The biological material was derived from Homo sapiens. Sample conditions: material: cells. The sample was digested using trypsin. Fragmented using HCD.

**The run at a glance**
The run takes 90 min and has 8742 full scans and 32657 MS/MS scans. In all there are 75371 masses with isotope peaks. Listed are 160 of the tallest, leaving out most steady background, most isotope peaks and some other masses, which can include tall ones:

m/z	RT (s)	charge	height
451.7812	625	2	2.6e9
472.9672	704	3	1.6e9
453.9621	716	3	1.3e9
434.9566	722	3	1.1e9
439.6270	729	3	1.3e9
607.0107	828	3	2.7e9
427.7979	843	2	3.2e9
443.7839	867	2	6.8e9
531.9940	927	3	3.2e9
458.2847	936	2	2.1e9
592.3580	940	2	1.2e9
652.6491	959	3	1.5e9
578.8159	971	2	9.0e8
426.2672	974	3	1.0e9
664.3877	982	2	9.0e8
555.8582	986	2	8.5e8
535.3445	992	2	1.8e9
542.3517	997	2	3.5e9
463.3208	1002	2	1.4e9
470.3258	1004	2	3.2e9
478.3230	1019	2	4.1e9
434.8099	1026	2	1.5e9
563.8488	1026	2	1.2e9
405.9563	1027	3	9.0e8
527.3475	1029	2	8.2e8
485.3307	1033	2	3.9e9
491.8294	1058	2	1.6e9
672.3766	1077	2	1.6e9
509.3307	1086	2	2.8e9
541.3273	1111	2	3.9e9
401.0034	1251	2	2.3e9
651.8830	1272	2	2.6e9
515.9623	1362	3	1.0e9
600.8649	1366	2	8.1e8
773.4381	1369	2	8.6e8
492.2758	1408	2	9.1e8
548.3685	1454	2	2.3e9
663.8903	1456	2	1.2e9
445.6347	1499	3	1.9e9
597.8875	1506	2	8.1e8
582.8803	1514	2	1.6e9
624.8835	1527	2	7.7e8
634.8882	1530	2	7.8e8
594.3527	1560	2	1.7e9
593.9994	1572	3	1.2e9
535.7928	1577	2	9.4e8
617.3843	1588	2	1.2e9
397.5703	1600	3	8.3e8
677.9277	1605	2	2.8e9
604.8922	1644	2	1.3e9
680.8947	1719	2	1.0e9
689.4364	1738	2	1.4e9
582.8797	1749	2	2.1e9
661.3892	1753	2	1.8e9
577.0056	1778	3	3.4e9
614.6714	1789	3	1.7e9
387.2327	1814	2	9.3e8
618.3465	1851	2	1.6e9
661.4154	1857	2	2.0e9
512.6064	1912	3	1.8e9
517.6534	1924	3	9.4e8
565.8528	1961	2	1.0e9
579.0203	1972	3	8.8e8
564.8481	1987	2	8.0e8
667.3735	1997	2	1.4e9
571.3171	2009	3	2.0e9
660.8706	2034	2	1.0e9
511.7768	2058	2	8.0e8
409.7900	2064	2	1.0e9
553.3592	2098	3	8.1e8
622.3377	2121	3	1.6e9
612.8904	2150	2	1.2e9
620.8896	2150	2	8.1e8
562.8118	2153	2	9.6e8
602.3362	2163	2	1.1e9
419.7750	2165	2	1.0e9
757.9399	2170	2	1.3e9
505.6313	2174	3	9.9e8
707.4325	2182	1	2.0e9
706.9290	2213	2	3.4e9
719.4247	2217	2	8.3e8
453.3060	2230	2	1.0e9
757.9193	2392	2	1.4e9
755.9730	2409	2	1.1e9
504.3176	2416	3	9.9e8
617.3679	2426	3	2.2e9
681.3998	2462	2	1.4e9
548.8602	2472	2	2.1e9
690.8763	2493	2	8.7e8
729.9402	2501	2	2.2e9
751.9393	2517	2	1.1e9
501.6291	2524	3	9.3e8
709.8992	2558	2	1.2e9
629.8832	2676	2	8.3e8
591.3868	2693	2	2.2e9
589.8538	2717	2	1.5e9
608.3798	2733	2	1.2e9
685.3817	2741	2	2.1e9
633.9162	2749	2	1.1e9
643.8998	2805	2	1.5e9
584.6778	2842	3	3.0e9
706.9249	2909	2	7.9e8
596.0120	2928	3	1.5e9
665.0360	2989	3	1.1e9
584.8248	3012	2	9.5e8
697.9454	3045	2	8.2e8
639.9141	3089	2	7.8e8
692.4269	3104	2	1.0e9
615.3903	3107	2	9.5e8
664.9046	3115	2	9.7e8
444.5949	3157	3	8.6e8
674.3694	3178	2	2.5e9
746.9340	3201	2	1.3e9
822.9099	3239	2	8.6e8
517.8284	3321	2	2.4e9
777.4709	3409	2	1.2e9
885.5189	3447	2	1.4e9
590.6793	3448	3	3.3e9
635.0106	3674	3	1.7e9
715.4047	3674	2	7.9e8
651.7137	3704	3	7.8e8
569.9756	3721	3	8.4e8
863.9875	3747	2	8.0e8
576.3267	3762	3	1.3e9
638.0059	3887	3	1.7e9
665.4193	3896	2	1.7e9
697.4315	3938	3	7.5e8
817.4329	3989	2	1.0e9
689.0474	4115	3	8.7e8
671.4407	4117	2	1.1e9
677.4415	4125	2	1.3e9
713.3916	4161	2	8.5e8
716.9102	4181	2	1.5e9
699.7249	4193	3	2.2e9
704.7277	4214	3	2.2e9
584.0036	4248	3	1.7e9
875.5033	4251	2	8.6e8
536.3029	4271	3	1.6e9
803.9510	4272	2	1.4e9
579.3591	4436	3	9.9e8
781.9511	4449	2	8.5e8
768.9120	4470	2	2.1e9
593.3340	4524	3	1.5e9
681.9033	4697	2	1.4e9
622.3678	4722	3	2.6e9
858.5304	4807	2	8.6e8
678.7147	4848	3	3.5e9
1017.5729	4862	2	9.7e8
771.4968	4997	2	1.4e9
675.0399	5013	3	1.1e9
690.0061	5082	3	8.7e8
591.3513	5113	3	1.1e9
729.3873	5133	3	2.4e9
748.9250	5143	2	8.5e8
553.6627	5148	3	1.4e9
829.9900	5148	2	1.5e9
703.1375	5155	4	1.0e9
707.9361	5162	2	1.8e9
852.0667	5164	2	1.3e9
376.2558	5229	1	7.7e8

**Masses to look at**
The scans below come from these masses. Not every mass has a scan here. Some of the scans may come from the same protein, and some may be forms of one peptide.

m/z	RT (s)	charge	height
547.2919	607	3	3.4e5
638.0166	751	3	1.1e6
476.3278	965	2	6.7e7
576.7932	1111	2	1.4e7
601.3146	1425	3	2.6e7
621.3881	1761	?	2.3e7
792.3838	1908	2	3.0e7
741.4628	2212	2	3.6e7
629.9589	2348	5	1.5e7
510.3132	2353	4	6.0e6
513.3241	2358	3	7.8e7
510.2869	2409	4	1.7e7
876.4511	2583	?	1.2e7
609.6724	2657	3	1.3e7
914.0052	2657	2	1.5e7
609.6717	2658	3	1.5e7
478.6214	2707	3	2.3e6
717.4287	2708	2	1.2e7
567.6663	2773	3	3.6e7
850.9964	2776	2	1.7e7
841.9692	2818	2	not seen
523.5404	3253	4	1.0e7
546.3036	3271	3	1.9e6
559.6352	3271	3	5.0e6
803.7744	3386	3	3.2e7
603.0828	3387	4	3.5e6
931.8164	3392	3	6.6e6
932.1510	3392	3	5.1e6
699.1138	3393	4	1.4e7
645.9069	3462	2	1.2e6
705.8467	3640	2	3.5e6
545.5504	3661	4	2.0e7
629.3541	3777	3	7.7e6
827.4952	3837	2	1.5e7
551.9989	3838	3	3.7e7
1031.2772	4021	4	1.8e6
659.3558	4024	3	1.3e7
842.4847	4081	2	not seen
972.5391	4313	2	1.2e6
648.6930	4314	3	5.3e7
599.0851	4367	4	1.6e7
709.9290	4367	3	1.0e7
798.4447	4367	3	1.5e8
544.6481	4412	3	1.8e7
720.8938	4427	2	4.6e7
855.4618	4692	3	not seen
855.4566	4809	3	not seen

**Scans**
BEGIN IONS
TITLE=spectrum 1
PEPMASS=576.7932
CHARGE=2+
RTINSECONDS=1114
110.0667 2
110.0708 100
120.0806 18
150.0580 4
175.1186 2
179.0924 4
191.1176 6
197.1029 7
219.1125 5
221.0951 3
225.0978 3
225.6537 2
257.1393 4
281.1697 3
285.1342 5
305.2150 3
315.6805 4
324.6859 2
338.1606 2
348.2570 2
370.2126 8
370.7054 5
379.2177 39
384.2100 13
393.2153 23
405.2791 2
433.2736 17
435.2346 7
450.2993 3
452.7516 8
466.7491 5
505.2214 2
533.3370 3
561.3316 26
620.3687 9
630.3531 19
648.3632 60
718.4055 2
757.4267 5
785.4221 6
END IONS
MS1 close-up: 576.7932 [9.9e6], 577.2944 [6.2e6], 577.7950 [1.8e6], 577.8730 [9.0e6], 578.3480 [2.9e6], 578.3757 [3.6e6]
Peaks accounted for:
110.0708  immonium H
120.0806  immonium F
150.0580  y1+
191.1176  FA-CO internal
197.1029  SH-CO internal
219.1125  FA internal
221.0951  y2+
225.0978  SH internal
257.1393  HF-CO internal
285.1342  HF internal
305.2150  tag ion
384.2100  b4-H2O++
393.2153  b4++
405.2791  a1+
433.2736  b1+
466.7491  b5++
505.2214  y4+
533.3370  a2+
561.3316  b2+
620.3687  a3+
630.3531  b3-H2O+
648.3632  b3+
757.4267  a4+
785.4221  b4+
Plausible peptides:
#1 [TMTpro]-QQSHFAM (0.95)

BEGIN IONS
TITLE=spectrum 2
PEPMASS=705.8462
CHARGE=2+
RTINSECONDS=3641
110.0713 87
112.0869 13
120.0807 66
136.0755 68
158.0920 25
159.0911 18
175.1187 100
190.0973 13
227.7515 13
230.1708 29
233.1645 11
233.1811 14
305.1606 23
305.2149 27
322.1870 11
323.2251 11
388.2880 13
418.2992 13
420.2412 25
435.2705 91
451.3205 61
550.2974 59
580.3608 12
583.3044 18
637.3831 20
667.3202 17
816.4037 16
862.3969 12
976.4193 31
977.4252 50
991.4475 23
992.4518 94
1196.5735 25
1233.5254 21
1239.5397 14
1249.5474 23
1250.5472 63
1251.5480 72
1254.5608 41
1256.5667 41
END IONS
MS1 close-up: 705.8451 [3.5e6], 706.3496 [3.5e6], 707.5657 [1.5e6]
Peaks accounted for:
112.0869  immonium R-NH3
120.0807  immonium F
136.0755  immonium Y
158.0920  y1-NH3+
175.1187  y1+
305.1606  y2-NH3+
305.2149  tag ion
322.1870  y2+
420.2412  b1+
435.2705  y3+
550.2974  y4+
583.3044  b2+
976.4193  b5+
991.4475  y7+
Plausible peptides:
#1 [TMTpro]-DYYDDLFR (0.95)

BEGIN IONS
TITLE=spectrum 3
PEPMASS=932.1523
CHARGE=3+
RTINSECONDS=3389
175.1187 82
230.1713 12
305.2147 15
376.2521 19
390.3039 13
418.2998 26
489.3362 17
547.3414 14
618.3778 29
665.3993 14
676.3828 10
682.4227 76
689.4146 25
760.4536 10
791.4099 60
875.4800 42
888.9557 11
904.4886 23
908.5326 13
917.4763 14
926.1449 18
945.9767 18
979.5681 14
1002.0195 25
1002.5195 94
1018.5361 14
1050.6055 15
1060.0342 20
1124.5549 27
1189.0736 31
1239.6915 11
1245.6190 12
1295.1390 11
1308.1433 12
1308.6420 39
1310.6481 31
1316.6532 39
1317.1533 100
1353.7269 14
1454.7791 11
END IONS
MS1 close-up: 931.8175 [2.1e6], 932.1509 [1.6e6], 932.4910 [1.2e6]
Peaks accounted for:
175.1187  y1+
305.2147  tag ion
390.3039  a1+
418.2998  b1+
547.3414  b2+
665.3993  y6-NH3+
676.3828  b3+
682.4227  y6+
791.4099  b4+
888.9557  y17++
904.4886  b5+
908.5326  y8-NH3+
926.1449  p-H2O+++
945.9767  y18++
979.5681  y9-NH3+
1002.5195  y19++
1018.5361  b6+
1050.6055  y10-NH3+
1060.0342  y20++
1124.5549  y21++
1189.0736  y22++
1245.6190  b21-NH3++
1310.6481  b22++
1353.7269  y13-NH3+
1454.7791  y14-NH3+
Plausible peptides:
#1 [TMTpro]-LEEDINSSMTN[Deamidated]STAASRPPVTLR (0.65)
#2 [TMTpro]-LEEDINSSMTNSTAASRPPVTLR isolated at M+1 (0.10)
#3 none of these (0.25)
A deamidated peptide is hard to tell from a heavier isotope of the unmodified one.

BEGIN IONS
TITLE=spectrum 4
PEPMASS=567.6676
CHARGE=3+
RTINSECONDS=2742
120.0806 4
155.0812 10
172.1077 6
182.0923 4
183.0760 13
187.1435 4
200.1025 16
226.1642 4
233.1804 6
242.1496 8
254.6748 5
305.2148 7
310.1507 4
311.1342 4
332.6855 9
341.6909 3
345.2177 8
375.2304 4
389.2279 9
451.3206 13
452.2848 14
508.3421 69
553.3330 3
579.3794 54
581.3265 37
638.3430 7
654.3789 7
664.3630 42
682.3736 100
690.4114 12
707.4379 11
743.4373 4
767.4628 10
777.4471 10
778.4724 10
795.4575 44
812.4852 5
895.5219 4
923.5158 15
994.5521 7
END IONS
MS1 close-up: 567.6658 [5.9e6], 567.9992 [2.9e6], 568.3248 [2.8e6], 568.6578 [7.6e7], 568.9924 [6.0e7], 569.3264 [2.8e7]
Peaks accounted for:
120.0806  immonium F
172.1077  QA-CO internal
200.1025  QA internal
226.1642  y1++
242.1496  LQ internal
254.6748  y2++
305.2148  tag ion
451.3206  y1+
452.2848  b1+
508.3421  y2+
553.3330  a2+
579.3794  y3+
581.3265  b2+
654.3789  a3+
664.3630  b3-H2O+
682.3736  b3+
690.4114  y4-NH3+
707.4379  y4+
767.4628  a4+
777.4471  b4-H2O+
778.4724  y5+
795.4575  b4+
895.5219  a5+
923.5158  b5+
994.5521  b6+
Plausible peptides:
#1 [TMTpro]-FETLQAQAGK[TMTpro] (0.99)

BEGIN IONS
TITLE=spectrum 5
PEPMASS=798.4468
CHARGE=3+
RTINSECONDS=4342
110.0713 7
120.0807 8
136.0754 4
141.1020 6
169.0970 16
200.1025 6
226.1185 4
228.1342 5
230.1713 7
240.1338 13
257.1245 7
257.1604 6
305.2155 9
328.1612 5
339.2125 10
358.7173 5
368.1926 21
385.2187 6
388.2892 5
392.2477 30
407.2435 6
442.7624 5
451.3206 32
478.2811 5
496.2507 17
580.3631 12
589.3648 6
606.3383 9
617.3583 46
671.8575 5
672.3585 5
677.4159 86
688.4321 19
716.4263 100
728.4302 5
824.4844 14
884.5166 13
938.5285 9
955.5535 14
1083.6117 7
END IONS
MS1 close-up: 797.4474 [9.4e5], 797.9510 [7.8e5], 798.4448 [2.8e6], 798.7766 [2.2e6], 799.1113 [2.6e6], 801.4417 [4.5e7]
Peaks accounted for:
120.0807  immonium F
141.1020  PA-CO internal
169.0970  PA internal
200.1025  AQ internal
226.1185  PQ internal
228.1342  QV internal
240.1338  PAA internal
257.1245  QQ internal
305.2155  tag ion
328.1612  AQQ internal
339.2125  y3++
368.1926  PAAQ internal
392.2477  b1+
451.3206  y1+
496.2507  PAAQQ internal
580.3631  y2+
589.3648  a3+
617.3583  b3+
677.4159  y3+
688.4321  a4+
716.4263  b4+
824.4844  y4+
884.5166  b6+
938.5285  y5+
955.5535  b7+
1083.6117  b8+
Plausible peptides:
#1 [TMTpro]-SPQVPAAQQMLNFPEK[TMTpro] (0.99)

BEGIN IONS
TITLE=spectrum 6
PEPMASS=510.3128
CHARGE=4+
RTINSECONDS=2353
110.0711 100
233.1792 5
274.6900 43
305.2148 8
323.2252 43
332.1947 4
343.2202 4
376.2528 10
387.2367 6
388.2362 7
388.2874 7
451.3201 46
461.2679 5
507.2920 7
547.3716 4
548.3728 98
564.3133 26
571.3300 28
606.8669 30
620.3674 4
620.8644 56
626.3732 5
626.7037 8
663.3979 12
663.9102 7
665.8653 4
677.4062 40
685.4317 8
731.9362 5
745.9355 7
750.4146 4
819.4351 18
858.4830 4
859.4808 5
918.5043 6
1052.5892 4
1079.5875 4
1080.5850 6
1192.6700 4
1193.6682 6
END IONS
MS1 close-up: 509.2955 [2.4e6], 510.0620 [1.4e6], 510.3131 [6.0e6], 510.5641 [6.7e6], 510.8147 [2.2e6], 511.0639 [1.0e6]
Peaks accounted for:
110.0711  immonium H
274.6900  y2++
305.2148  tag ion
343.2202  y3++
451.3201  y1+
548.3728  y2+
677.4062  b6++
685.4317  y3+
745.9355  b7++
Plausible peptides:
#1 [TMTpro]-K[TMTpro]IDQLM[Oxidation]HPK[TMTpro] (0.35)
#2 none of these (0.65)

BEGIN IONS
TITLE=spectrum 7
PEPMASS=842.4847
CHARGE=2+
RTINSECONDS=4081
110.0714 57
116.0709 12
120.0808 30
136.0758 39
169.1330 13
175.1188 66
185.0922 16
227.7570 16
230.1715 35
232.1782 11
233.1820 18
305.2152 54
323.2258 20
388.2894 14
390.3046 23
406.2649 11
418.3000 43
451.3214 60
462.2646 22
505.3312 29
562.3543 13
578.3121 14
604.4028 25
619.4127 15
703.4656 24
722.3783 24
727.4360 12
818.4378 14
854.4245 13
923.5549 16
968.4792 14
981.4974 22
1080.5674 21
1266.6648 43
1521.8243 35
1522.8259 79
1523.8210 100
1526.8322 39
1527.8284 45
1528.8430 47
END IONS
Peaks accounted for:
136.0758  immonium Y
175.1188  y1+
305.2152  tag ion
390.3046  a1+
418.3000  b1+
462.2646  y4+
505.3312  b2+
604.4028  b3+
703.4656  b4+
818.4378  y8+
923.5549  b6+
981.4974  y9+
1080.5674  y10+
1266.6648  y12+
Plausible peptides:
#1 [TMTpro]-LSVVYGIGESTVR (0.99)

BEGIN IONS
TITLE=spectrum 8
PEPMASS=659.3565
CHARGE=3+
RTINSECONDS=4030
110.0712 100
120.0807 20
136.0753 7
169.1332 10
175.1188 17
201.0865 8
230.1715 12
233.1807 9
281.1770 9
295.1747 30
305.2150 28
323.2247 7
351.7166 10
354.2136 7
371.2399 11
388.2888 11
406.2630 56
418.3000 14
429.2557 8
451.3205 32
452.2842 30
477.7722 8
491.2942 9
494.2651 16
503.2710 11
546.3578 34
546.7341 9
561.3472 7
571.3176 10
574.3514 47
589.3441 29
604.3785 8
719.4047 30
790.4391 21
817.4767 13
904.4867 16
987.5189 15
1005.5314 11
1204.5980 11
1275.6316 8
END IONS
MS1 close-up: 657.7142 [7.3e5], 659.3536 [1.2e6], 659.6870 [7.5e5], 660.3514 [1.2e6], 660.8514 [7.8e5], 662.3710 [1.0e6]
Peaks accounted for:
110.0712  immonium H
120.0807  immonium F
175.1188  y1+
295.1747  b2++
305.2150  tag ion
351.7166  b3++
354.2136  y3-NH3+
371.2399  y3+
452.2842  b1+
561.3472  a2+
571.3176  y5+
589.3441  b2+
Plausible peptides:
#1 [TMTpro]-FHLATAEW[Dioxidation]IAEPVR (0.35)
#2 none of these (0.65)

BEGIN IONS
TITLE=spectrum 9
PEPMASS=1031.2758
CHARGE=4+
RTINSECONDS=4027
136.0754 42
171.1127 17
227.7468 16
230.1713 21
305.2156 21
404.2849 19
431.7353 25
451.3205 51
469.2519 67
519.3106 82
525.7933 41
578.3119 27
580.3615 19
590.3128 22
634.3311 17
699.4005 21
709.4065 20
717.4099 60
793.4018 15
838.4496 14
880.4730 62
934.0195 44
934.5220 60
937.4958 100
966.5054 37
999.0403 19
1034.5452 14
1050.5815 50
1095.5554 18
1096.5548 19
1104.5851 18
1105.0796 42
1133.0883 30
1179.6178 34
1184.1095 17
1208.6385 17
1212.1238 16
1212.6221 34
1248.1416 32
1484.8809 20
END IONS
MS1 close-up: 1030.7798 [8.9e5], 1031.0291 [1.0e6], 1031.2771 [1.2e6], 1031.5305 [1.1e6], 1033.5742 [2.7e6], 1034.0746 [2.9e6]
Peaks accounted for:
136.0754  immonium Y
171.1127  GL internal
305.2156  tag ion
404.2849  b1+
451.3205  y1+
519.3106  b2+
580.3615  y2+
699.4005  b4-H2O+
709.4065  y3+
717.4099  b4+
838.4496  y4+
880.4730  b5+
934.0195  y11++
934.5220  y11++ isotope
937.4958  b6+
966.5054  y6+
1050.5815  b7+
1095.5554  y7+
1096.5548  y7+ isotope
1104.5851  y14++
1105.0796  y14++ isotope
1133.0883  y15++
1179.6178  b8+
1208.6385  y8+
1212.1238  y17++
1212.6221  y17++ isotope
Plausible peptides:
#1 [TMTpro]-VDPTYGLESSC[Carbamidomethyl]IAGTGPDEPEK[TMTpro]LEGAEEEK[TMTpro] isolated at M+2 (0.99)

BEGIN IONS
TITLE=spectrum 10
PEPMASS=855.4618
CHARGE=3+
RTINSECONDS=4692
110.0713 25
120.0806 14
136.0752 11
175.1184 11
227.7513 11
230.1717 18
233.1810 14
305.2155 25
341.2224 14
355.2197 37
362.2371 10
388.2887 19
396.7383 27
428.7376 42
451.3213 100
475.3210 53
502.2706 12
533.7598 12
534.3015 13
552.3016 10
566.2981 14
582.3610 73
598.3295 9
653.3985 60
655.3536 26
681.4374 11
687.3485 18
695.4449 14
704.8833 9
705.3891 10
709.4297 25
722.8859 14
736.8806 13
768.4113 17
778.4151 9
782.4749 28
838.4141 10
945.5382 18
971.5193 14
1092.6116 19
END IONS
Peaks accounted for:
110.0713  immonium H
120.0806  immonium F
136.0752  immonium Y
305.2155  tag ion
355.2197  b4++
362.2371  b1+
428.7376  b5++
451.3213  y1+
475.3210  b2+
502.2706  b6++
566.2981  b7++
582.3610  y2+
681.4374  a4+
687.3485  b10++
695.4449  y3+
709.4297  b4+
736.8806  b11++
782.4749  y4+
945.5382  y5+
1092.6116  y6+
Plausible peptides:
#1 [TMTpro]-GLPHM[Oxidation]FQQGGVFYSIMK[TMTpro] (0.99)

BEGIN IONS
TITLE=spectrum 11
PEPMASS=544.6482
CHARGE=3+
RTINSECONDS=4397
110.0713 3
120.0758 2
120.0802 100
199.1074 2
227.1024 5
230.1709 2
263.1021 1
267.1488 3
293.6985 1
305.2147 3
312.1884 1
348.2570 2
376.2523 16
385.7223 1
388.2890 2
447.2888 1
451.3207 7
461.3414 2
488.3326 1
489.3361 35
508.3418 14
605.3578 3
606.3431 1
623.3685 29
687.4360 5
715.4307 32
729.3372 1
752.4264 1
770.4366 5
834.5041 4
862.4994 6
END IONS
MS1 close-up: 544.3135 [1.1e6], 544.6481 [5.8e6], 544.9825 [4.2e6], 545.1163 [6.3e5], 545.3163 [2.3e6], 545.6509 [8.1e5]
Peaks accounted for:
120.0802  immonium F
199.1074  PE-CO internal
227.1024  PE internal
263.1021  FN[Deamidated] internal
305.2147  tag ion
312.1884  y3++
348.2570  a1+
376.2523  b1+
385.7223  y4++
451.3207  y1+
461.3414  a2+
489.3361  b2+
508.3418  y2+
605.3578  y3-H2O+
606.3431  y3-NH3+
623.3685  y3+
687.4360  a4+
715.4307  b4+
752.4264  y4-H2O+
770.4366  y4+
834.5041  a5+
862.4994  b5+
Plausible peptides:
#1 [TMTpro]-ALPEFFN[Deamidated]GK[TMTpro] (0.99)

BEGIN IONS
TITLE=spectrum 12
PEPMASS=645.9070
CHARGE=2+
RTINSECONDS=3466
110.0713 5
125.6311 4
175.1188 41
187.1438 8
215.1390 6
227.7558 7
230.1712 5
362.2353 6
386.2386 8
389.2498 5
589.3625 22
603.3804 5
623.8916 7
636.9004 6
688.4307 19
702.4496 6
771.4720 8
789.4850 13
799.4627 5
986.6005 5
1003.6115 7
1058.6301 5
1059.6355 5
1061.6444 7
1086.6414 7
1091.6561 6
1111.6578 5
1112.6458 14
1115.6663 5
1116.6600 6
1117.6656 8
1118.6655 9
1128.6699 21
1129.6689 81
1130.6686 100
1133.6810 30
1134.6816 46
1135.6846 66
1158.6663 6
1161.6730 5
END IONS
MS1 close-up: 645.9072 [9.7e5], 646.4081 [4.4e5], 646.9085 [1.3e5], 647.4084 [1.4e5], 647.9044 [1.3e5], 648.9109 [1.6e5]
Peaks accounted for:
175.1188  y1+
362.2353  b1+
389.2498  y3+
589.3625  b3+
603.3804  y5+
636.9004  p-H2O++
688.4307  b4+
702.4496  y6+
771.4720  b5-H2O+
789.4850  b5+
799.4627  y7-NH3+
1003.6115  b7+
Plausible peptides:
#1 [TMTpro]-GLNVTLTIR (0.99)

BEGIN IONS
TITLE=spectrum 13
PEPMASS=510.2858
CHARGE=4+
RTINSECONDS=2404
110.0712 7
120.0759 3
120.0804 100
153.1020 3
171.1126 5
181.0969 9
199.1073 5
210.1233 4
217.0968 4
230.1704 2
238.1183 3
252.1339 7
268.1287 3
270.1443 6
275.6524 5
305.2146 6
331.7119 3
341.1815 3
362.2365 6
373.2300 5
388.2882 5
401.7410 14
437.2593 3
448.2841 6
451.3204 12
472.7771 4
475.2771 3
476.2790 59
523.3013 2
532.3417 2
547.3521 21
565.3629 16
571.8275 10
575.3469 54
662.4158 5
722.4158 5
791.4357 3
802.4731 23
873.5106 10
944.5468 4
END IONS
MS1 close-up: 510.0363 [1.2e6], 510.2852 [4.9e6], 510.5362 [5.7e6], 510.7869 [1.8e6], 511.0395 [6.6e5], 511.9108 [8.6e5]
Peaks accounted for:
120.0804  immonium F
153.1020  T[Dehydrated]P-CO internal
171.1126  PT-CO internal
181.0969  T[Dehydrated]P internal
199.1073  PT internal
238.1183  GT[Dehydrated]P internal
252.1339  PTA-H2O internal
270.1443  PTA internal
305.2146  tag ion
331.7119  y3++
341.1815  PTAA internal
362.2365  b1+
373.2300  y4++
401.7410  y5++
437.2593  y6++
448.2841  a2+
451.3204  y1+
472.7771  y7++
476.2790  b2+
523.3013  y8++
547.3521  a3+
565.3629  y2+
571.8275  y9++
575.3469  b3+
662.4158  y3+
722.4158  b4+
791.4357  b5-H2O+
802.4731  y5+
873.5106  y6+
944.5468  y7+
Plausible peptides:
#1 [TMTpro]-GNVFSSPTAAGT[Dehydrated]PNK[TMTpro] (0.90)

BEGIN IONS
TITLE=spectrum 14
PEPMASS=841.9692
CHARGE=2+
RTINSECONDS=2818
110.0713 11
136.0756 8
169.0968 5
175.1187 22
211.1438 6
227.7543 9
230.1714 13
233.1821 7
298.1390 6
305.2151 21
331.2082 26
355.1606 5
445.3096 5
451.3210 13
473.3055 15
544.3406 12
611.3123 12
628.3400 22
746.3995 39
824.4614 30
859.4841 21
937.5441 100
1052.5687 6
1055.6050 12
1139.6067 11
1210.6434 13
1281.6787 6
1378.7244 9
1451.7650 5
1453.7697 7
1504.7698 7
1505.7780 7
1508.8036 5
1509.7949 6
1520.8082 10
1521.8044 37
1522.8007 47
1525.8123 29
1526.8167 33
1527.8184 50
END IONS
Peaks accounted for:
169.0968  PA internal
175.1187  y1+
211.1438  LP internal
298.1390  PAE internal
305.2151  tag ion
331.2082  y3+
355.1606  PAEG internal
445.3096  a2+
473.3055  b2+
544.3406  b3+
611.3123  y6-NH3+
628.3400  y6+
746.3995  b5+
824.4614  y8+
859.4841  b6+
937.5441  y9+
1052.5687  y10+
1055.6050  b8+
1139.6067  y11+
1210.6434  y12+
1281.6787  y13+
Plausible peptides:
#1 [TMTpro]-PAASDLPVPAEGVR (0.90)

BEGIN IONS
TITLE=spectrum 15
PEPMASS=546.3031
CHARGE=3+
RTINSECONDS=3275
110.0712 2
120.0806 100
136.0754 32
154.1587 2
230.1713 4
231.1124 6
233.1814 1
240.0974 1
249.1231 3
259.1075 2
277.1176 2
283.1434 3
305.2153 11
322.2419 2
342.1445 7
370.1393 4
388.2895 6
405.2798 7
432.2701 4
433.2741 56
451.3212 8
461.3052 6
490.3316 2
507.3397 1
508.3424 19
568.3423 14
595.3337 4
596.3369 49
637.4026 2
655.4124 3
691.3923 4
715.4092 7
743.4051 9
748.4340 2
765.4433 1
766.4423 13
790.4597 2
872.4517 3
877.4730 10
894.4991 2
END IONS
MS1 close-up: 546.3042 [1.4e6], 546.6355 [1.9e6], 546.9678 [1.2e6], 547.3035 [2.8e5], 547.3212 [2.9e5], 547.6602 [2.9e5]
Peaks accounted for: nothing assigned
Plausible peptides: none found

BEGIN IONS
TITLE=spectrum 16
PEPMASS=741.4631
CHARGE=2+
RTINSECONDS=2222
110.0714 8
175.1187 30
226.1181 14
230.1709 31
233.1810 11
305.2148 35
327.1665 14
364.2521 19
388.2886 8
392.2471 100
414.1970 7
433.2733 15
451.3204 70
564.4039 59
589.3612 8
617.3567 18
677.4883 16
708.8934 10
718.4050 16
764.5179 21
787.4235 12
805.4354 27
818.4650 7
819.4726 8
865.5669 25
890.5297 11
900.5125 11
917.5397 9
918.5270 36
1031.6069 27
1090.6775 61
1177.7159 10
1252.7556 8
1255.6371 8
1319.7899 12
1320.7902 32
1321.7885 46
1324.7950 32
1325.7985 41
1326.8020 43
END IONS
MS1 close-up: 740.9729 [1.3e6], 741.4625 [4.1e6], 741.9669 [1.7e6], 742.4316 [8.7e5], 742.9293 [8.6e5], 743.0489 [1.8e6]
Peaks accounted for:
226.1181  PQ internal
305.2148  tag ion
327.1665  PQT internal
364.2521  a1+
392.2471  b1+
414.1970  PQTS internal
451.3204  y1+
564.4039  y2+
589.3612  a3+
617.3567  b3+
677.4883  y3+
718.4050  b4+
764.5179  y4+
787.4235  b5-H2O+
805.4354  b5+
865.5669  y5+
890.5297  a6+
900.5125  b6-H2O+
918.5270  b6+
1031.6069  b7+
1090.6775  y7+
Plausible peptides:
#1 [TMTpro]-SPQTSILK[TMTpro] (0.99)

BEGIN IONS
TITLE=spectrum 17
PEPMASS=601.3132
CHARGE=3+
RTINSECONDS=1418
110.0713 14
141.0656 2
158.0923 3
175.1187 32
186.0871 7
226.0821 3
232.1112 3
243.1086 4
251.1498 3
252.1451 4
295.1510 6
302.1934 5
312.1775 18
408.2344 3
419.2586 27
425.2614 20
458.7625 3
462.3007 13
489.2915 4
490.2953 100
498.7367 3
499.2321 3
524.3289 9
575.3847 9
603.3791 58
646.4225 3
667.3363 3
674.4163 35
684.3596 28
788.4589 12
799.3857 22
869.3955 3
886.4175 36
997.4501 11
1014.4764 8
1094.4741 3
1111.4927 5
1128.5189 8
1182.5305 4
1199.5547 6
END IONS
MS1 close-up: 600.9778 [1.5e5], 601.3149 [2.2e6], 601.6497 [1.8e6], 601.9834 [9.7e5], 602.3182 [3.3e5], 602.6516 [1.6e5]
Peaks accounted for:
110.0713  immonium H
158.0923  y1-NH3+
175.1187  y1+
186.0871  AN internal
243.1086  NQ internal
251.1498  LH internal
295.1510  y2-NH3+
312.1775  y2+
408.2344  y3-NH3+
419.2586  b1+
425.2614  y3+
462.3007  a2+
490.2953  b2+
498.7367  y8-H2O++
499.2321  y8-NH3++
524.3289  y4+
575.3847  a3+
603.3791  b3+
646.4225  a4+
667.3363  y5-NH3+
674.4163  b4+
684.3596  y5+
788.4589  b5+
799.3857  y6+
869.3955  y7-NH3+
886.4175  y7+
997.4501  y8-NH3+
1014.4764  y8+
1111.4927  y9-NH3+
1128.5189  y9+
1182.5305  y10-NH3+
1199.5547  y10+
Plausible peptides:
#1 [TMTpro]-NALANQSDC[Carbamidomethyl]VLHR (0.99)

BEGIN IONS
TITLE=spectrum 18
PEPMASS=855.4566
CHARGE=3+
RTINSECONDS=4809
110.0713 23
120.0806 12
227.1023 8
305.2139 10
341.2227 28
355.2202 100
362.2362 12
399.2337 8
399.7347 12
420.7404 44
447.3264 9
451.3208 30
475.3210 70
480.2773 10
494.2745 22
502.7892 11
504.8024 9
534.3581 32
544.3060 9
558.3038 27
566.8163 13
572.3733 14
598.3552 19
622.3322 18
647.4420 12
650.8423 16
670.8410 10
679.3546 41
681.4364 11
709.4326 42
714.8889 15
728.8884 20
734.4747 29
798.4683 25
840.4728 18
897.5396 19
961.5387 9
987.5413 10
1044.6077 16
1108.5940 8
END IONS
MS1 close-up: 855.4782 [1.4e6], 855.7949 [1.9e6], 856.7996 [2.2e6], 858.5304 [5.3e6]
The same precursor as scan 10, but 2 min later. A modification may sit on another residue here, which would move the fragments between the two sites. The peaks in common include scan 10's b1+, b2+, b4+, b4++ and y1+.
Peaks accounted for:
110.0713  immonium H
120.0806  immonium F
305.2139  tag ion
355.2202  b4++
362.2362  b1+
420.7404  b5++
447.3264  a2+
451.3208  y1+
475.3210  b2+
494.2745  b6++
534.3581  y2-CH4SO+
558.3038  b7++
572.3733  b3+
598.3552  y2+
622.3322  b8++
647.4420  y3-CH4SO+
650.8423  b9++
670.8410  b10-NH3++
679.3546  b10++
681.4364  a4+
709.4326  b4+
728.8884  b11++
734.4747  y4-CH4SO+
798.4683  y4+
840.4728  b5+
897.5396  y5-CH4SO+
961.5387  y5+
987.5413  b6+
1044.6077  y6-CH4SO+
1108.5940  y6+
Plausible peptides:
#1 [TMTpro]-GLPHMFQQGGVFYSIM[Oxidation]K[TMTpro] (0.99)

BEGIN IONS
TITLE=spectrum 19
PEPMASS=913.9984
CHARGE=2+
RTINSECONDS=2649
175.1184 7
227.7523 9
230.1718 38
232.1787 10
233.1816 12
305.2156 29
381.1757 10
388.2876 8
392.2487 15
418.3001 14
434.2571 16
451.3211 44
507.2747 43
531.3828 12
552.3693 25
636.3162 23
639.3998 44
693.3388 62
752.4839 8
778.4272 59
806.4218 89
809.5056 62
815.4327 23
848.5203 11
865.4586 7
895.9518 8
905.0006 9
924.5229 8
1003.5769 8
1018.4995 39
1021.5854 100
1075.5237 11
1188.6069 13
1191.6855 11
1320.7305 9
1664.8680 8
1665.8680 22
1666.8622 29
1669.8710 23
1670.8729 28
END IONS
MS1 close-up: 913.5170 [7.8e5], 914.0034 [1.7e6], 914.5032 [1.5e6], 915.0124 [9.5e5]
Peaks accounted for:
305.2156  tag ion
392.2487  b1+
451.3211  y1+
507.2747  b2+
552.3693  y2+
636.3162  b3+
639.3998  y3+
693.3388  b4+
752.4839  y4+
778.4272  a5+
806.4218  b5+
809.5056  y5+
905.0006  p-H2O++
924.5229  y6+
1003.5769  y7-H2O+
1018.4995  b7+
1021.5854  y7+
1075.5237  b8+
1188.6069  b9+
1191.6855  y9+
1320.7305  y10+
Plausible peptides:
#1 [TMTpro]-SDEGLPDGLSTK[TMTpro] (0.90)

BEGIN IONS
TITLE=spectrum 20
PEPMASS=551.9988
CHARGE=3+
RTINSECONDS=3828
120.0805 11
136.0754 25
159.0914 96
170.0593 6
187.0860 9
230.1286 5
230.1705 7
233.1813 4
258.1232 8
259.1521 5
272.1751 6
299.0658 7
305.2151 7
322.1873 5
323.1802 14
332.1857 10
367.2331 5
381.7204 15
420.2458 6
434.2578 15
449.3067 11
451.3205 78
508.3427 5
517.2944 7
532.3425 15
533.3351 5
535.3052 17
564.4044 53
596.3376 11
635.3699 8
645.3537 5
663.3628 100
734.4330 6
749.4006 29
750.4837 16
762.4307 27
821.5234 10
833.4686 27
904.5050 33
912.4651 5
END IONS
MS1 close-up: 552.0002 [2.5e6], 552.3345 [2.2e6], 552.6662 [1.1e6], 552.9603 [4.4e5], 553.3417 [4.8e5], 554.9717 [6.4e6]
Peaks accounted for:
159.0914  immonium W
230.1286  AW-CO internal
258.1232  AW internal
305.2151  tag ion
367.2331  y3-NH3++
434.2578  b1+
451.3205  y1+
517.2944  b2-H2O+
535.3052  b2+
564.4044  y2+
635.3699  a3+
645.3537  b3-H2O+
663.3628  b3+
734.4330  a4+
750.4837  y3+
762.4307  b4+
821.5234  y4+
833.4686  b5+
904.5050  b6+
Plausible peptides:
#1 [TMTpro]-ETQVAAWLK[TMTpro] (0.99)

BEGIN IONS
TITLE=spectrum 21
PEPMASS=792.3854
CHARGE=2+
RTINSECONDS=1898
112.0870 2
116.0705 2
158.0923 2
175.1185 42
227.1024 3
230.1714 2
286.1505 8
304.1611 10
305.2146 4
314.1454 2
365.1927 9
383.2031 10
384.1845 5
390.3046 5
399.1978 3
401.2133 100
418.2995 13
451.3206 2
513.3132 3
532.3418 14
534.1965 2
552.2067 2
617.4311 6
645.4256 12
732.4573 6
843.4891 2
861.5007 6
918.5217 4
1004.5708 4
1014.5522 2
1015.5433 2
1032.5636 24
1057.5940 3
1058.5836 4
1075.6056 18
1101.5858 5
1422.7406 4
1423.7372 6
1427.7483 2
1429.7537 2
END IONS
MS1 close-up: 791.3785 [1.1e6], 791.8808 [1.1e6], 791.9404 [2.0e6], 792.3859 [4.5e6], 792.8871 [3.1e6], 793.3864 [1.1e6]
Peaks accounted for:
112.0870  immonium R-NH3
158.0923  y1-NH3+
175.1185  y1+
227.1024  PE internal
286.1505  y2-H2O+
304.1611  y2+
305.2146  tag ion
383.2031  y3-H2O+
384.1845  y3-NH3+
390.3046  a1+
401.2133  y3+
418.2995  b1+
532.3418  b2+
534.1965  y4-H2O+
552.2067  y4+
617.4311  a3+
645.4256  b3+
732.4573  b4+
843.4891  b5-H2O+
861.5007  b5+
918.5217  b6+
1004.5708  a7+
1014.5522  b7-H2O+
1015.5433  b7-NH3+
1032.5636  b7+
Plausible peptides:
#1 [TMTpro]-INISEGNC[Trioxidation]PER (0.90)

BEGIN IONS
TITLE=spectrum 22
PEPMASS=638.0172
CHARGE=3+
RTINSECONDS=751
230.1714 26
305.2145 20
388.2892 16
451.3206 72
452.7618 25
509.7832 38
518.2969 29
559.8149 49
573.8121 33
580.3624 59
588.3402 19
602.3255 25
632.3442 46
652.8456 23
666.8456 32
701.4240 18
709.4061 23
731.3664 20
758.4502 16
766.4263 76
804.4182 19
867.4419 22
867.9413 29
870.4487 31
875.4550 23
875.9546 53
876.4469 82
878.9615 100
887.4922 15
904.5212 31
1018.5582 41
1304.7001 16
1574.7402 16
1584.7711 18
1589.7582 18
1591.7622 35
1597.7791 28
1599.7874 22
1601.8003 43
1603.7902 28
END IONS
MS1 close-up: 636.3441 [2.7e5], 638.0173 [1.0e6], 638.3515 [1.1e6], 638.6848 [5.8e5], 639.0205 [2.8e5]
Peaks accounted for:
305.2145  tag ion
451.3206  y1+
452.7618  b6++
509.7832  b7++
573.8121  b8++
580.3624  y2+
588.3402  b3-NH3+
602.3255  b9++
632.3442  p-NH3+++
666.8456  b10++
701.4240  b4-NH3+
709.4061  y3+
731.3664  b11++
758.4502  b5-NH3+
766.4263  y4+
887.4922  b6-NH3+
904.5212  b6+
1018.5582  b7+
Plausible peptides:
#1 [TMTpro]-RGSIGENQGEEK[TMTpro] (0.99)

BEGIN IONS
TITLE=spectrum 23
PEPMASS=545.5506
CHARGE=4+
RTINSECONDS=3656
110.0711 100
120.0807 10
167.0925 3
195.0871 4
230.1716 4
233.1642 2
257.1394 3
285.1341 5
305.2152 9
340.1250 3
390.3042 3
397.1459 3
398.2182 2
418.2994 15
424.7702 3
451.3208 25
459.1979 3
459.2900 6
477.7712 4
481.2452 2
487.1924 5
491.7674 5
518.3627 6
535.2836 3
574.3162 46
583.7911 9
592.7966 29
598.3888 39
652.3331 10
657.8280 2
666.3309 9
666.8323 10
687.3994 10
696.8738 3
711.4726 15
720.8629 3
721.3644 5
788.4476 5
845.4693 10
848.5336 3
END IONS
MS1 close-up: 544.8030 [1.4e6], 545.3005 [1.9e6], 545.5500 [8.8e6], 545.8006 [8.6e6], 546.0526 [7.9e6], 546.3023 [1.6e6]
Peaks accounted for:
110.0711  immonium H
120.0807  immonium F
167.0925  GH-CO internal
195.0871  GH internal
257.1394  FH-CO internal
285.1341  FH internal
305.2152  tag ion
340.1250  HSD internal
397.1459  GHSD internal
398.2182  FHL internal
424.7702  y4++
451.3208  y1+
459.2900  b2+
487.1924  HSDF internal
491.7674  b7++
535.2836  b8++
574.3162  b3+
583.7911  b9-H2O++
592.7966  b9++
598.3888  y2+
666.3309  b10++
666.8323  b10++ isotope
687.3994  b4+
711.4726  y3+
788.4476  b5+
845.4693  b6+
848.5336  y4+
Plausible peptides:
#1 [TMTpro]-PGDLTGHSDFHLFK[TMTpro] (0.99)

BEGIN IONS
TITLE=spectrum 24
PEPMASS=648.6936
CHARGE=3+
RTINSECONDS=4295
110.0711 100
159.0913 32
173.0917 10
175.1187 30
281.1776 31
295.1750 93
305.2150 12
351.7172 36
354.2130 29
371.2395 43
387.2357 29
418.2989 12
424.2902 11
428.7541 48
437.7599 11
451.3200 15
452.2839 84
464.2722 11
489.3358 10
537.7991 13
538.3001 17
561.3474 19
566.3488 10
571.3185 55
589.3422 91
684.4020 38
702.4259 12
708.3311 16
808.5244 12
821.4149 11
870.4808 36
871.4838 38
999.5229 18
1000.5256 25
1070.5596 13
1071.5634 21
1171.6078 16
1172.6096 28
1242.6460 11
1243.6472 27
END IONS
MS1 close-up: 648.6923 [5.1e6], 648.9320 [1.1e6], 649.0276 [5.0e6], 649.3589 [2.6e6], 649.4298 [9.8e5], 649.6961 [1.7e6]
Peaks accounted for:
110.0711  immonium H
159.0913  immonium W
173.0917  AT internal
175.1187  y1+
295.1750  b2++
305.2150  tag ion
351.7172  b3++
354.2130  y3-NH3+
371.2395  y3+
387.2357  b4++
424.2902  a1+
428.7541  b5-H2O++
437.7599  b5++
452.2839  b1+
464.2722  b6-H2O++
537.7991  b7++
538.3001  b7++ isotope
561.3474  a2+
571.3185  y5+
589.3422  b2+
684.4020  y6+
702.4259  b3+
870.4808  y7+
871.4838  y7+ isotope
999.5229  y8+
1070.5596  y9+
1171.6078  y10+
1242.6460  y11+
Plausible peptides:
#1 [TMTpro]-FHLATAEWIAEPVR (0.99)

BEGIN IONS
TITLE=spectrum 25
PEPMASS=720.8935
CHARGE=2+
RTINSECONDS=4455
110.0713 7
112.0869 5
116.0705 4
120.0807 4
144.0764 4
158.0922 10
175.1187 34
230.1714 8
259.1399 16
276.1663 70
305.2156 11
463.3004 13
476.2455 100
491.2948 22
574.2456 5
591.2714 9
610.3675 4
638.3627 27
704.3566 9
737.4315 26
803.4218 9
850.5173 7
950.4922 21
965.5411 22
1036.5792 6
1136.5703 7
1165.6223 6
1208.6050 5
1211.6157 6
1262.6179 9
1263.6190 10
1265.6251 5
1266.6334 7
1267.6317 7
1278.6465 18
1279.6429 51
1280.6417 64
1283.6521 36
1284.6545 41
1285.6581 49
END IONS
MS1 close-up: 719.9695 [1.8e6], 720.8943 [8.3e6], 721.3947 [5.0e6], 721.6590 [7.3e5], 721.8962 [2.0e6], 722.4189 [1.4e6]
Peaks accounted for:
112.0869  immonium R-NH3
120.0807  immonium F
158.0922  y1-NH3+
175.1187  y1+
259.1399  y2-NH3+
276.1663  y2+
305.2156  tag ion
463.3004  a1+
476.2455  y4+
491.2948  b1+
574.2456  y5-NH3+
591.2714  y5+
610.3675  a2+
638.3627  b2+
704.3566  y6+
737.4315  b3+
803.4218  y7+
850.5173  b4+
950.4922  y8+
965.5411  b5+
1036.5792  b6+
1165.6223  b7+
Plausible peptides:
#1 [TMTpro]-WFVLDAETR (0.99)

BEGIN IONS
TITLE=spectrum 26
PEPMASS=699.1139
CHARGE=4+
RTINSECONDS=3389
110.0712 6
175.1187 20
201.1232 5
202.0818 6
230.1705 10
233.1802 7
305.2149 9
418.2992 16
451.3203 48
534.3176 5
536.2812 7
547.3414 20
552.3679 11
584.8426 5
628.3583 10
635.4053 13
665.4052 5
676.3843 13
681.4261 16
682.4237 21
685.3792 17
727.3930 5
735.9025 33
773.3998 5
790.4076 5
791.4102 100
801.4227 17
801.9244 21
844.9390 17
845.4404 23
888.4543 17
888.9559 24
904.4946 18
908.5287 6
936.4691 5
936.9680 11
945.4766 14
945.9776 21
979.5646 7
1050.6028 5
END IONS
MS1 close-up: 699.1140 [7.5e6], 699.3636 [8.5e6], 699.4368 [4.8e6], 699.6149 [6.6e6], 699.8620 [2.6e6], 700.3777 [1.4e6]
Peaks accounted for:
175.1187  y1+
201.1232  VT internal
202.0818  NS internal
305.2149  tag ion
418.2992  b1+
534.3176  y10++
547.3414  b2+
584.8426  y11++
628.3583  y12++
676.3843  b3+
682.4237  y6+
685.3792  y13++
727.3930  y14-NH3++
735.9025  y14++
773.3998  b4-H2O+
791.4102  b4+
801.4227  y15++
801.9244  y15++ isotope
844.9390  y16++
845.4404  y16++ isotope
888.4543  y17++
888.9559  y17++ isotope
904.4946  b5+
908.5287  y8-NH3+
936.4691  y18-H2O++
936.9680  y18-NH3++
945.4766  y18++
945.9776  y18++ isotope
979.5646  y9-NH3+
1050.6028  y10-NH3+
Plausible peptides:
#1 [TMTpro]-LEEDINSSMTNSTAASRPPVTLR (0.99)

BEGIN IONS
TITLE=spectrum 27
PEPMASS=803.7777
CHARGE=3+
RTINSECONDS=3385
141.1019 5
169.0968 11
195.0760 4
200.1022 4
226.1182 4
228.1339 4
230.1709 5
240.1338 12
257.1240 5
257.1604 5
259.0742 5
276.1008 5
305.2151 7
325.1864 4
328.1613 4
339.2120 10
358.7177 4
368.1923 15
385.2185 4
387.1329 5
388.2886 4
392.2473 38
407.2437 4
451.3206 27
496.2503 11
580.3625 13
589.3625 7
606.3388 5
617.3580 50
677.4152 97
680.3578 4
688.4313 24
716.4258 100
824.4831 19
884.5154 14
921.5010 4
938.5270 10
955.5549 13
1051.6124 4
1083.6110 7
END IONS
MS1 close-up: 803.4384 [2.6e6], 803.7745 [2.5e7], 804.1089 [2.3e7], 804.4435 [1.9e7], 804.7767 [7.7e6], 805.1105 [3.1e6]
Relative to scan 5, this peptide measures about 15.99 Da heavier. Shared peaks include scan 5's b7+, b8+, y1+, y2+, y3+, y3++, y4+ and y5+.
Peaks accounted for:
141.1019  PA-CO internal
169.0968  PA internal
200.1022  AQ internal
226.1182  PQ internal
228.1339  QV internal
240.1338  PAA internal
257.1240  QQ internal
276.1008  QM[Oxidation] internal
305.2151  tag ion
325.1864  PQV internal
328.1613  AQQ internal
339.2120  y3++
368.1923  PAAQ internal
392.2473  b1+
451.3206  y1+
496.2503  PAAQQ internal
580.3625  y2+
589.3625  a3+
617.3580  b3+
677.4152  y3+
688.4313  a4+
716.4258  b4+
824.4831  y4+
884.5154  b6+
921.5010  y5-NH3+
938.5270  y5+
955.5549  b7+
1051.6124  y6+
1083.6110  b8+
Plausible peptides:
#1 [TMTpro]-SPQVPAAQQM[Oxidation]LNFPEK[TMTpro] (0.99)

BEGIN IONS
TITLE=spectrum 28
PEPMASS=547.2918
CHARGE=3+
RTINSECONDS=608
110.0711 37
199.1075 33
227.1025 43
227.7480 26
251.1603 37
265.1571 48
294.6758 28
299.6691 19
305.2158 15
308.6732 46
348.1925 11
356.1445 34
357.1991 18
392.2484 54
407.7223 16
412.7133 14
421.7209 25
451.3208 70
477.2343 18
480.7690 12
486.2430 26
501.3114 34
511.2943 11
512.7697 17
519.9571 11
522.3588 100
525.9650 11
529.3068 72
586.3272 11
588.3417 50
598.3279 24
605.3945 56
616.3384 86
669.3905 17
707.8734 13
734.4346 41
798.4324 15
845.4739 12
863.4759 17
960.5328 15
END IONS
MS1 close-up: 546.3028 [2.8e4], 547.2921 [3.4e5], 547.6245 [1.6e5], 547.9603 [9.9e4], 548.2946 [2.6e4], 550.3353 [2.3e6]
Peaks accounted for:
110.0711  immonium H
199.1075  PE-CO internal
227.1025  PE internal
265.1571  b2++
299.6691  b3-H2O++
305.2158  tag ion
308.6732  b3++
348.1925  b4-H2O++
356.1445  PEE internal
357.1991  b4++
392.2484  b1+
412.7133  b5-H2O++
421.7209  b5++
451.3208  y1+
477.2343  b6-H2O++
480.7690  y6-CH4SO++
486.2430  b6++
501.3114  a2+
511.2943  b2-H2O+
512.7697  y6++
522.3588  y2+
529.3068  b2+
588.3417  a3+
598.3279  b3-H2O+
605.3945  y3-CH4SO+
616.3384  b3+
669.3905  y3+
734.4346  y4-CH4SO+
798.4324  y4+
863.4759  y5-CH4SO+
960.5328  y6-CH4SO+
Plausible peptides:
#1 [TMTpro]-SHSPEEM[Oxidation]AK[TMTpro] (0.99)

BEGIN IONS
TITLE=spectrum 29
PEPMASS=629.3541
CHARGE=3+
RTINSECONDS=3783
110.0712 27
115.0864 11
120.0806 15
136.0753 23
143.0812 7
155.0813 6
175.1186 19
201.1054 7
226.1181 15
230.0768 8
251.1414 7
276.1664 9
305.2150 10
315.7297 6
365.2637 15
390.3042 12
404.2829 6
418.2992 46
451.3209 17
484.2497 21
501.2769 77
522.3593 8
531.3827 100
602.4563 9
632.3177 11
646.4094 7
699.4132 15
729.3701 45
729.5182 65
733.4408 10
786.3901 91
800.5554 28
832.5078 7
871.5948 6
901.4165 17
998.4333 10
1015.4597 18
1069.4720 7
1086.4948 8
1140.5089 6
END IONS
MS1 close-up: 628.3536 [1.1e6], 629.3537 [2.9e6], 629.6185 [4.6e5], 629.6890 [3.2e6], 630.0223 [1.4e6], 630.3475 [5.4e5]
Peaks accounted for:
115.0864  AA-CO internal
143.0812  AA internal
155.0813  GP internal
175.1186  y1+
226.1181  PQ internal
230.0768  ND internal
251.1414  y4++
276.1664  y2+
305.2150  tag ion
390.3042  a1+
418.2992  b1+
484.2497  y4-NH3+
501.2769  y4+
531.3827  b2+
602.4563  a3+
632.3177  y5+
729.3701  y6+
729.5182  b4+
786.3901  y7+
800.5554  b5+
871.5948  b6+
901.4165  y8+
998.4333  y9-NH3+
1015.4597  y9+
1069.4720  y10-NH3+
1086.4948  y10+
1140.5089  y11-NH3+
Plausible peptides:
#1 [TMTpro]-ILVVAANDGPMPQTR (0.99)

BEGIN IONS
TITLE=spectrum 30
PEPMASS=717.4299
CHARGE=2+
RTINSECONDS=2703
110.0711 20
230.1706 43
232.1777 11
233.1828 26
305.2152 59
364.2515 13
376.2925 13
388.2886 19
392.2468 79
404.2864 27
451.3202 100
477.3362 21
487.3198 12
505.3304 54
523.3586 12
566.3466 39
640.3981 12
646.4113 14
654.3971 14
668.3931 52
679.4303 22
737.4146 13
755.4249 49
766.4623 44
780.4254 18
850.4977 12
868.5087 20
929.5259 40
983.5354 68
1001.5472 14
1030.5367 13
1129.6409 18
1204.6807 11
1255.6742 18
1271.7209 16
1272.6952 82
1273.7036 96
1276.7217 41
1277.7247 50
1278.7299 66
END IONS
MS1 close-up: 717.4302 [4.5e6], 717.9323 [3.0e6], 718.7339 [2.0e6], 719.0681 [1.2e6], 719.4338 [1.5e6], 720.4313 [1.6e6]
Peaks accounted for:
305.2152  tag ion
364.2515  a1+
392.2468  b1+
451.3202  y1+
477.3362  a2+
487.3198  b2-H2O+
505.3304  b2+
566.3466  y2+
640.3981  a3+
668.3931  b3+
679.4303  y3+
737.4146  b4-H2O+
755.4249  b4+
766.4623  y4+
850.4977  b5-H2O+
868.5087  b5+
929.5259  y5+
983.5354  b6+
Plausible peptides:
#1 [TMTpro]-SIYSLDK[TMTpro] (0.99)

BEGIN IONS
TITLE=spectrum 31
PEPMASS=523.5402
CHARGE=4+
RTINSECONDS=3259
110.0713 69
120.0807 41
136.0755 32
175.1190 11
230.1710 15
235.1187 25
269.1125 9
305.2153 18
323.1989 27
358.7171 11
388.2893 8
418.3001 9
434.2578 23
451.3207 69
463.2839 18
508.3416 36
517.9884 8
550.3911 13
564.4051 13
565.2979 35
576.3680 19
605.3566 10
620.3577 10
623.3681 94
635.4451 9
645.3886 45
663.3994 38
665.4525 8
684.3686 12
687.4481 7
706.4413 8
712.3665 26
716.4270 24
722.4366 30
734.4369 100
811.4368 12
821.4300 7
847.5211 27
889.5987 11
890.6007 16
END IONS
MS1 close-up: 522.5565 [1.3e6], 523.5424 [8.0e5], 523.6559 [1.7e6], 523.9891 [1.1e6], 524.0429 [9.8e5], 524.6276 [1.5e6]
Peaks accounted for:
110.0713  immonium H
120.0807  immonium F
305.2153  tag ion
434.2578  b1+
451.3207  y1+
550.3911  y2+
565.2979  b2+
684.3686  a3+
687.4481  y3+
712.3665  b3+
811.4368  b4+
Plausible peptides:
#1 [TMTpro]-EMFVPHVMEHVK[TMTpro] (0.99)

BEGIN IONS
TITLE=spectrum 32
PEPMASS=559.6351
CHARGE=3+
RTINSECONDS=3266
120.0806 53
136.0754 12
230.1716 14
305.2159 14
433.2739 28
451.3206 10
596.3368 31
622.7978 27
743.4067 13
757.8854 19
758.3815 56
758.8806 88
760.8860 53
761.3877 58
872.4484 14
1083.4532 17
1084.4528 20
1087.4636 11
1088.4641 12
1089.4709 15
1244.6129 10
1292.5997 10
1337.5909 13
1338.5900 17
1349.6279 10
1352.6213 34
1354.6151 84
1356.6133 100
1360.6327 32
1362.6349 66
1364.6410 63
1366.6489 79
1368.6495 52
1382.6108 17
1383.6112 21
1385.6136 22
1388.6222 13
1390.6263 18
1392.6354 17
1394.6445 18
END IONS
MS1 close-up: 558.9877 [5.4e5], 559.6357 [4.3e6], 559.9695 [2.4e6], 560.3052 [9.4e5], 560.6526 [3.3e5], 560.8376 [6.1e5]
Peaks accounted for:
120.0806  immonium F
136.0754  immonium Y
305.2159  tag ion
433.2739  b1+
451.3206  y1+
596.3368  b2+
743.4067  b3+
Plausible peptides:
#1 [TMTpro]-QYFEQFGK[TMTpro] and a sodium ion in place of a proton (+21.982 Da), position not fixed by the fragments (0.35)
#2 none of these (0.65)

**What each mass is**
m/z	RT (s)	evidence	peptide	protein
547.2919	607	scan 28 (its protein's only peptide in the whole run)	[TMTpro]-SHSPEEM[Oxidation]AK[TMTpro]	ABHD13 (rests on one peptide)
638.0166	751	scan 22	[TMTpro]-RGSIGENQGEEK[TMTpro]	a variant or close relative of CALD1
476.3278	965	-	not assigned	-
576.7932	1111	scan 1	[TMTpro]-QQSHFAM	PCBP1
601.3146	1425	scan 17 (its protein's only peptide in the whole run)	[TMTpro]-NALANQSDC[Carbamidomethyl]VLHR	ANAPC7 (rests on one peptide)
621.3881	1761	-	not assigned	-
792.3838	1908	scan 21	[TMTpro]-INISEGNC[Trioxidation]PER	PCBP1 (or a close relative)
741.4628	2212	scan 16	[TMTpro]-SPQTSILK[TMTpro]	RNF214
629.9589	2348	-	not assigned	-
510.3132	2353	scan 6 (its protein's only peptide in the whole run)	[TMTpro]-K[TMTpro]IDQLM[Oxidation]HPK[TMTpro] (only a guess)	TDRD15, if the peptide is right (rests on one peptide)
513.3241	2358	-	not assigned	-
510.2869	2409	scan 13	[TMTpro]-GNVFSSPTAAGT[Dehydrated]PNK[TMTpro]	CALD1
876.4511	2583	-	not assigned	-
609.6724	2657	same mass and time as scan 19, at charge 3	[TMTpro]-SDEGLPDGLSTK[TMTpro]	RNF214
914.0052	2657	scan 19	[TMTpro]-SDEGLPDGLSTK[TMTpro]	RNF214
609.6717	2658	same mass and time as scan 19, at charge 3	[TMTpro]-SDEGLPDGLSTK[TMTpro]	RNF214
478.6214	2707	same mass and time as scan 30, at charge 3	[TMTpro]-SIYSLDK[TMTpro]	MRPL58
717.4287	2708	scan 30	[TMTpro]-SIYSLDK[TMTpro]	MRPL58
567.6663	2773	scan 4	[TMTpro]-FETLQAQAGK[TMTpro]	KRT7 (or a close relative)
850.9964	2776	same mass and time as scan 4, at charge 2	[TMTpro]-FETLQAQAGK[TMTpro]	KRT7 (or a close relative)
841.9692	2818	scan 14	[TMTpro]-PAASDLPVPAEGVR	CALD1
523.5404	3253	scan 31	[TMTpro]-EMFVPHVMEHVK[TMTpro]	RLF
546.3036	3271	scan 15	not assigned	-
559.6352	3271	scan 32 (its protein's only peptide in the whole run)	[TMTpro]-QYFEQFGK[TMTpro] and a sodium ion in place of a proton (+21.982 Da), position not fixed by the fragments (only a guess)	MSI2 (or a close relative), if the peptide is right (rests on one peptide)
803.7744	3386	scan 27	[TMTpro]-SPQVPAAQQM[Oxidation]LNFPEK[TMTpro]	SMARCC1
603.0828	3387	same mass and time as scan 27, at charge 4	[TMTpro]-SPQVPAAQQM[Oxidation]LNFPEK[TMTpro]	SMARCC1
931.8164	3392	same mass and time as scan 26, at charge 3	[TMTpro]-LEEDINSSMTNSTAASRPPVTLR	PCBP1
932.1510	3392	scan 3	[TMTpro]-LEEDINSSMTN[Deamidated]STAASRPPVTLR (uncertain)	PCBP1, if the peptide is right
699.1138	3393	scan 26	[TMTpro]-LEEDINSSMTNSTAASRPPVTLR	PCBP1
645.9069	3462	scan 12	[TMTpro]-GLNVTLTIR	PCBP1 (or a close relative)
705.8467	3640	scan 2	[TMTpro]-DYYDDLFR	RLF
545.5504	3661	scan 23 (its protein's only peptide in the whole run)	[TMTpro]-PGDLTGHSDFHLFK[TMTpro]	EIF4E2 (rests on one peptide)
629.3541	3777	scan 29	[TMTpro]-ILVVAANDGPMPQTR	TUFM
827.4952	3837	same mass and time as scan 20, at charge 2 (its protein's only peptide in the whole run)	[TMTpro]-ETQVAAWLK[TMTpro]	HAUS1 (rests on one peptide)
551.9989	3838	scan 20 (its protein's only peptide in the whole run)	[TMTpro]-ETQVAAWLK[TMTpro]	HAUS1 (rests on one peptide)
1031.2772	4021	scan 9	[TMTpro]-VDPTYGLESSC[Carbamidomethyl]IAGTGPDEPEK[TMTpro]LEGAEEEK[TMTpro] isolated at M+2	SMARCC1
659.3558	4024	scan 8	[TMTpro]-FHLATAEW[Dioxidation]IAEPVR (only a guess)	MRPL58, if the peptide is right
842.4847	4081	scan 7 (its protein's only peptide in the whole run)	[TMTpro]-LSVVYGIGESTVR	TIGD2 (rests on one peptide)
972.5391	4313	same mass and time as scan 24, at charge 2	[TMTpro]-FHLATAEWIAEPVR	MRPL58
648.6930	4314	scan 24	[TMTpro]-FHLATAEWIAEPVR	MRPL58
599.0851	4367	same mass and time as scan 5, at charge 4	[TMTpro]-SPQVPAAQQMLNFPEK[TMTpro]	SMARCC1
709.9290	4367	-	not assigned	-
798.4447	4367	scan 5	[TMTpro]-SPQVPAAQQMLNFPEK[TMTpro]	SMARCC1
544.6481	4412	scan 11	[TMTpro]-ALPEFFN[Deamidated]GK[TMTpro]	SMARCC1 (or a close relative)
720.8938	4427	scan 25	[TMTpro]-WFVLDAETR	EML4
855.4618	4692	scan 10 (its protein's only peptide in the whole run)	[TMTpro]-GLPHM[Oxidation]FQQGGVFYSIMK[TMTpro]	VCPIP1 (rests on one peptide)
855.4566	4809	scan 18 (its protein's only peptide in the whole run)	[TMTpro]-GLPHMFQQGGVFYSIM[Oxidation]K[TMTpro]	VCPIP1 (rests on one peptide)

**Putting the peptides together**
- Scans 1, 12, 21 and 26: 4 peptides of Poly(rC)-binding protein 1 (PCBP1, Q15365). These scans cover residues 9-17, 47-57, 79-101 and 244-250 of its 356 residues. 2 of the peptides could also come from a close relative. Scan 3 may belong here too.
- Scans 2 and 31: 2 peptides of Zinc finger protein Rlf (RLF, Q13129). These scans cover residues 595-606 and 1471-1478 of its 1914 residues.
- Scans 5, 9, 11 and 27: 3 peptides of SWI/SNF complex subunit SMARCC1 (SMARCC1, Q92922). These scans cover residues 470-478, 573-588 and 751-780 of its 1105 residues. 1 of the peptides could also come from a close relative.
- Scans 13, 14 and 22: 3 peptides of Caldesmon (CALD1, Q05682) or of its close relatives.
- Scans 16 and 19: 2 peptides of RING finger protein 214 (RNF214, Q8ND24). These scans cover residues 27-38 and 154-161 of its 703 residues.
- Scans 24 and 30: 2 peptides of Large ribosomal subunit protein mL62 (MRPL58, Q14197). These scans cover residues 41-47 and 103-116 of its 206 residues. Scan 8 may belong here too.